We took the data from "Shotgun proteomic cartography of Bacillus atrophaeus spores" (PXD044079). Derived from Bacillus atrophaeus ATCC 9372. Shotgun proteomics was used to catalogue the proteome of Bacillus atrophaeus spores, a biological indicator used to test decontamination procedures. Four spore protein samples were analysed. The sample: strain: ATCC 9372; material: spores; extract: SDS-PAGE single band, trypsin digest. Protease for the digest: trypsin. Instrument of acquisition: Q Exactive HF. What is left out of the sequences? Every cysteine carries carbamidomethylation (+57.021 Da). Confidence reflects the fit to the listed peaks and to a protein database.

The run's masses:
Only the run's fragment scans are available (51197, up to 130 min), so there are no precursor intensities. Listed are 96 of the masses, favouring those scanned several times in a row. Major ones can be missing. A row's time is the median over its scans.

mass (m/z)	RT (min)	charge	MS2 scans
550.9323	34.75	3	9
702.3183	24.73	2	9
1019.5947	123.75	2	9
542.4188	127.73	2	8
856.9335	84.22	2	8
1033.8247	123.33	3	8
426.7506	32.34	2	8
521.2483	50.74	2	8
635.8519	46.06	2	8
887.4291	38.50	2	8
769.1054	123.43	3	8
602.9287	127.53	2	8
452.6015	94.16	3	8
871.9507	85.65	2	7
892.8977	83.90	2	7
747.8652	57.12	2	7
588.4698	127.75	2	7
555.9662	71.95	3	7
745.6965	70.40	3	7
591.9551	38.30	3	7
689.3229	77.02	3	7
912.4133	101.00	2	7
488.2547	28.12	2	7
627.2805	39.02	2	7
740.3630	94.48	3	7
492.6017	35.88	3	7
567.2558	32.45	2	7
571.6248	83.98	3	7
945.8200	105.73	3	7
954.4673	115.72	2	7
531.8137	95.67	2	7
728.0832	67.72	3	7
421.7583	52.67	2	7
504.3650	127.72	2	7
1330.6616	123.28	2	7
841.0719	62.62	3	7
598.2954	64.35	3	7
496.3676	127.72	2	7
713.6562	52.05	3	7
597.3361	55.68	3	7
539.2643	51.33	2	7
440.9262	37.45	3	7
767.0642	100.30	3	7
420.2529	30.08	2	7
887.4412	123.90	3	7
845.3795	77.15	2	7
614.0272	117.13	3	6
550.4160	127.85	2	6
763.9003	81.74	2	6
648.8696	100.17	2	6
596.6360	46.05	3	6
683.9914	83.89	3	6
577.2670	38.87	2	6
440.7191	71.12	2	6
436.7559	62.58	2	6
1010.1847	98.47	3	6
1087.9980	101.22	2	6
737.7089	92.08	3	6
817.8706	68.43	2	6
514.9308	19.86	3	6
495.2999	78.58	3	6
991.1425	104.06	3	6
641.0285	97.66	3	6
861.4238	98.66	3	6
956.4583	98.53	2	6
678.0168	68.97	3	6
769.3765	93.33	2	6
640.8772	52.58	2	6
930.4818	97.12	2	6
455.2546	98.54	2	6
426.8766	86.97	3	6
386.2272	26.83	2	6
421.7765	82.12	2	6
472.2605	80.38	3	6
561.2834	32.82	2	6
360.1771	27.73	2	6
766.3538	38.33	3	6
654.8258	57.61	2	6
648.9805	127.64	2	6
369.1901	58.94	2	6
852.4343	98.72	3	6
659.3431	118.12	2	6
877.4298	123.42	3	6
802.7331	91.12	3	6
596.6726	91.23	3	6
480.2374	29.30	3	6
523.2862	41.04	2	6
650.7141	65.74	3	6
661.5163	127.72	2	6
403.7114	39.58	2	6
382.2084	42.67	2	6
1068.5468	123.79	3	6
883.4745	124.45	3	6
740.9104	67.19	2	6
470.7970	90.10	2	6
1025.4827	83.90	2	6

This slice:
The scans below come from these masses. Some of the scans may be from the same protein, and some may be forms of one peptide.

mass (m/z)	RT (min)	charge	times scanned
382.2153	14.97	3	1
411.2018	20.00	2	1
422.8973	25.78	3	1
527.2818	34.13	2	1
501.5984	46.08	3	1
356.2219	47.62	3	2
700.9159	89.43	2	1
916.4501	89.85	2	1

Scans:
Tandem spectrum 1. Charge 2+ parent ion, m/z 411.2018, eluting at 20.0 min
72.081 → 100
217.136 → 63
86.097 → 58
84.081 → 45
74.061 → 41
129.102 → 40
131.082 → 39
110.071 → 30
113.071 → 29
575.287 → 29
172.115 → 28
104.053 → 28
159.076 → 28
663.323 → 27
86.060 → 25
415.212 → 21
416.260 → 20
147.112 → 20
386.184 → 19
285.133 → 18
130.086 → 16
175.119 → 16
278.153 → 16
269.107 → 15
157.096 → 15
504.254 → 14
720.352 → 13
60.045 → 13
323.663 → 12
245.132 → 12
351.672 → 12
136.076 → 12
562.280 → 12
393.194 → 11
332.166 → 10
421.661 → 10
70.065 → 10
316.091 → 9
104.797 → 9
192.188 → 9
Matched peaks: 147.112 [y_1+ +K], 278.153 [y_2+ +M], 415.212 [y_3+ +H], 562.280 [y_4+ +F], 663.323 [y_5+ +T], 332.166 [y_5++], 159.076 [b_2+ +GT], 129.102 [y_1-H2O+], 130.086 [y_1-NH3+], 131.082 [a_2+], 386.184 [int(TFH)], 74.061 [Imm-T], 84.081 [Imm-K-NH3], 104.053 [Imm-M], 110.071 [Imm-H]
Leading candidate: GTTFHMK, 0.99
Protein: Sporulation protein (BATR1942_10985, A0ABM5LZ49)

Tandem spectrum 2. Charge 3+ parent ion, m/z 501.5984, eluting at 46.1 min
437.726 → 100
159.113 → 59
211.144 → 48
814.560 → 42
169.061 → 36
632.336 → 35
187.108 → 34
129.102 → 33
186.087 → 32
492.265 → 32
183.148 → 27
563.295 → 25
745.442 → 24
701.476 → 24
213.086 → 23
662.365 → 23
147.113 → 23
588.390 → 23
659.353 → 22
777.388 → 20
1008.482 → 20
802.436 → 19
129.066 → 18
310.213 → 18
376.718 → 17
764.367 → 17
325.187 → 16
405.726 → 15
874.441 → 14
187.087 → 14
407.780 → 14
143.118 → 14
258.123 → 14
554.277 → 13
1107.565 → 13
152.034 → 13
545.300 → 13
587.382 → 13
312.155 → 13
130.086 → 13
Matched peaks: 147.113 [y_1+ +K], 764.367 [y_6+], 1008.482 [y_8+ +MI], 1107.565 [y_9+ +V], 554.277 [y_9++], 659.353 [y_11++ +PL], 186.087 [b_2+ +GQ], 129.102 [y_1-H2O+], 130.086 [y_1-NH3+], 169.061 [b_2-NH3+]
Leading candidate: GQPLVMIHDHVEK, 0.90
Protein: Sporulation protein (BATR1942_10985, A0ABM5LZ49)

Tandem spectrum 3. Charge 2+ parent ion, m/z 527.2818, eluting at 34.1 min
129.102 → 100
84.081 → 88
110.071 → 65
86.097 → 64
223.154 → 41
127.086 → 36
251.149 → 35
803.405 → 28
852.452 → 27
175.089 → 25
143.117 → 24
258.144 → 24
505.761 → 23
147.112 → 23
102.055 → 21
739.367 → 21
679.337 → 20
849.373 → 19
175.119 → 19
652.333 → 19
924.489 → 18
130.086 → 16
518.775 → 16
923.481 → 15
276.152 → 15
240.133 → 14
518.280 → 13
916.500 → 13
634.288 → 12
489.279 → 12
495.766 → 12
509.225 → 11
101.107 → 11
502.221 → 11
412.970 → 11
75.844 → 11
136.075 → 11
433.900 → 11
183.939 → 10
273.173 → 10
Matched peaks: 147.112 [y_1+ +K], 276.152 [y_2+ +E], 273.173 [y_5++ +IGV], 803.405 [y_7+ +EE], 916.500 [y_8+ +L], 251.149 [b_2+ +HL], 679.337 [b_6+], 129.102 [y_1-H2O+], 130.086 [y_1-NH3+], 258.144 [y_2-H2O+], 223.154 [a_2+], 518.280 [prec-H2O++], 518.775 [prec-NH3++], 84.081 [Imm-K-NH3], 86.097 [Imm-L/I], 101.107 [Imm-K], 102.055 [Imm-E], 110.071 [Imm-H]
Leading candidate: HLEEIGVEK, 0.99
Protein: Sporulation protein (BATR1942_10985, A0ABM5LZ49)

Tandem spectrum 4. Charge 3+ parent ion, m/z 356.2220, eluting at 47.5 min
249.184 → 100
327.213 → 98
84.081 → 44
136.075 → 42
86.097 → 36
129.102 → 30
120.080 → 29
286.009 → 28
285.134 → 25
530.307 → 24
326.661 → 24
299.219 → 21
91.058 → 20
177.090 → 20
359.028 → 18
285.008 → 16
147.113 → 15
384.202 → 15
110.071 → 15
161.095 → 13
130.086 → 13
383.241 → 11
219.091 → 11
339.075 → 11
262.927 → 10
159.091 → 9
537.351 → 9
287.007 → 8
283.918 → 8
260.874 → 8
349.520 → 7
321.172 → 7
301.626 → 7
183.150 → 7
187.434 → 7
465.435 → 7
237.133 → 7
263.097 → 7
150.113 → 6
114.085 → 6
Matched peaks: 147.113 [y_1+ +K], 383.241 [y_3+ +HV], 530.307 [y_4+ +F], 327.213 [b_3+ +RGI], 537.351 [b_5+ +PI], 129.102 [y_1-H2O+], 130.086 [y_1-NH3+], 299.219 [a_3+], 384.202 [int(FHV)], 84.081 [Imm-K-NH3], 86.097 [Imm-L/I], 110.071 [Imm-H], 120.080 [Imm-F]
Leading candidate: RGIPIFHVK, 0.98
Protein: Sporulation protein (BATR1942_10985, A0ABM5LZ49)

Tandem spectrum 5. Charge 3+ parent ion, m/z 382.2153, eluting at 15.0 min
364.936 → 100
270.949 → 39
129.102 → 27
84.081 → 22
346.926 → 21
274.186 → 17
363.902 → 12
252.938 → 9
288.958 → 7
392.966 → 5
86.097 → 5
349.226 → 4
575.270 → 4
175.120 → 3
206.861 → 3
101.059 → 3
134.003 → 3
Matched peaks: 175.120 [y_1+ +R], 274.186 [y_2+ +V], 575.270 [y_5+ +DAD], 84.081 [Imm-K-NH3], 86.097 [Imm-L/I]
Leading candidate: KLKAEDADVR, 0.90
Protein: Assembly factor BSco of the Cu(A) site of cytochrome c oxidase (BATR1942_08725, A0ABM5LXT4)

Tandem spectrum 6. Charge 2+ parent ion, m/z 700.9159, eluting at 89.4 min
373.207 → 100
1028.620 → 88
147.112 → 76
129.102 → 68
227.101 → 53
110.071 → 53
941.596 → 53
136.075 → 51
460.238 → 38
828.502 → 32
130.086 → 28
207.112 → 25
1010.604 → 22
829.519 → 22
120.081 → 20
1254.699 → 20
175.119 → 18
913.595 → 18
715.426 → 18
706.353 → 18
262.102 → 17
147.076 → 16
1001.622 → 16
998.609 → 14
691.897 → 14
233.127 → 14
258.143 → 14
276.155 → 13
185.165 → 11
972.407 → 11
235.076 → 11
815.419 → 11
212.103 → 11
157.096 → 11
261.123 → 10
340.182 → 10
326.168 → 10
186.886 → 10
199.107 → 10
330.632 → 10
Matched peaks: 147.112 [y_1+ +K], 276.155 [y_2+ +E], 373.207 [y_3+ +P], 460.238 [y_4+ +S], 715.426 [b_6+], 828.502 [b_7+ +I], 941.596 [b_8+ +L], 1028.620 [b_9+ +S], 129.102 [y_1-H2O+], 130.086 [y_1-NH3+], 258.143 [y_2-H2O+], 1010.604 [b_9-H2O+], 913.595 [a_8+], 199.107 [int(PE-CO)], 227.101 [int(PE)], 120.081 [Imm-F]
Leading candidate: GRLQFLILSPEK, 0.98
Protein: Sporulation protein (BATR1942_10985, A0ABM5LZ49)

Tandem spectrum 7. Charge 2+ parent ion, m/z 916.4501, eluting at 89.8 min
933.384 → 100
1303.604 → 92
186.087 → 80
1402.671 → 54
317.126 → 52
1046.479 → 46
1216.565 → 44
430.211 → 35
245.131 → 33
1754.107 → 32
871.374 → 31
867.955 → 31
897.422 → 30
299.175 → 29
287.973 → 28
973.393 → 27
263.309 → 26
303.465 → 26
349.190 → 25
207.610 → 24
Matched peaks: 933.384 [y_8+], 1046.479 [y_9+ +I], 1216.565 [y_11+ +GL], 1303.604 [y_12+ +S], 1402.671 [y_13+ +V], 186.087 [b_2+ +GQ], 317.126 [b_3+ +M], 430.211 [b_4+ +L], 245.131 [int(ML)]
Leading candidate: GQMLVSGLIGNEDNEQK, 0.90
Protein: Sporulation protein (BATR1942_10985, A0ABM5LZ49)

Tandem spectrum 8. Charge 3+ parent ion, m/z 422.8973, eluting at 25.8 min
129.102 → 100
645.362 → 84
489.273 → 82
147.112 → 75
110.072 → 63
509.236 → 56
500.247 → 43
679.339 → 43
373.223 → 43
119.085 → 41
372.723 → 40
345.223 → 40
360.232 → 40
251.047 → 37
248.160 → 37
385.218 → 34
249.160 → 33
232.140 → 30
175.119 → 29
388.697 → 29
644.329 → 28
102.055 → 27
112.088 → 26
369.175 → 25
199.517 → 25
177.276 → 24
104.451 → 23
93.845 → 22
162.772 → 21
Compared with scan 3, this peptide measures about 213.12 Da heavier. The peaks in common include scan 3's b_6+. Moved by the same mass: that scan's y_1+ to 360.232 (y_3+ here), y_2+ to 489.273 (y_4+ here).
Matched peaks: 175.119 [y_1+ +R], 232.140 [y_2+ +G], 360.232 [y_3+ +K], 489.273 [y_4+ +E], 645.362 [y_6+ +GV], 509.236 [b_4+], 679.339 [b_6+ +IG], 102.055 [Imm-E], 110.072 [Imm-H], 112.088 [Imm-R-NH3]
Leading candidate: HLEEIGVEKGR, 0.99
Protein: Sporulation protein (BATR1942_10985, A0ABM5LZ49)

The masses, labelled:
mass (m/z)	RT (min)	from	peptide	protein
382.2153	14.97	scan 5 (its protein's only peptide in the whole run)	KLKAEDADVR	Assembly factor BSco of the Cu(A) site of cytochrome c oxidase (A0ABM5LXT4) (rests on one peptide)
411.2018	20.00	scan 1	GTTFHMK	Sporulation protein (A0ABM5LZ49)
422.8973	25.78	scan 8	HLEEIGVEKGR	Sporulation protein (A0ABM5LZ49)
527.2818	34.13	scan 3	HLEEIGVEK	Sporulation protein (A0ABM5LZ49)
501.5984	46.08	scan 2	GQPLVMIHDHVEK	Sporulation protein (A0ABM5LZ49)
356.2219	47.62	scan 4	RGIPIFHVK	Sporulation protein (A0ABM5LZ49)
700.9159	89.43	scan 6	GRLQFLILSPEK	Sporulation protein (A0ABM5LZ49)
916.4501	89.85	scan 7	GQMLVSGLIGNEDNEQK	Sporulation protein (A0ABM5LZ49)

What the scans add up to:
- Scans 1, 2, 3, 4, 6, 7 and 8: 7 peptides of Sporulation protein (BATR1942_10985, A0ABM5LZ49). These scans cover residues 32-40, 127-147, 168-174 and 208-237 of its 396 residues.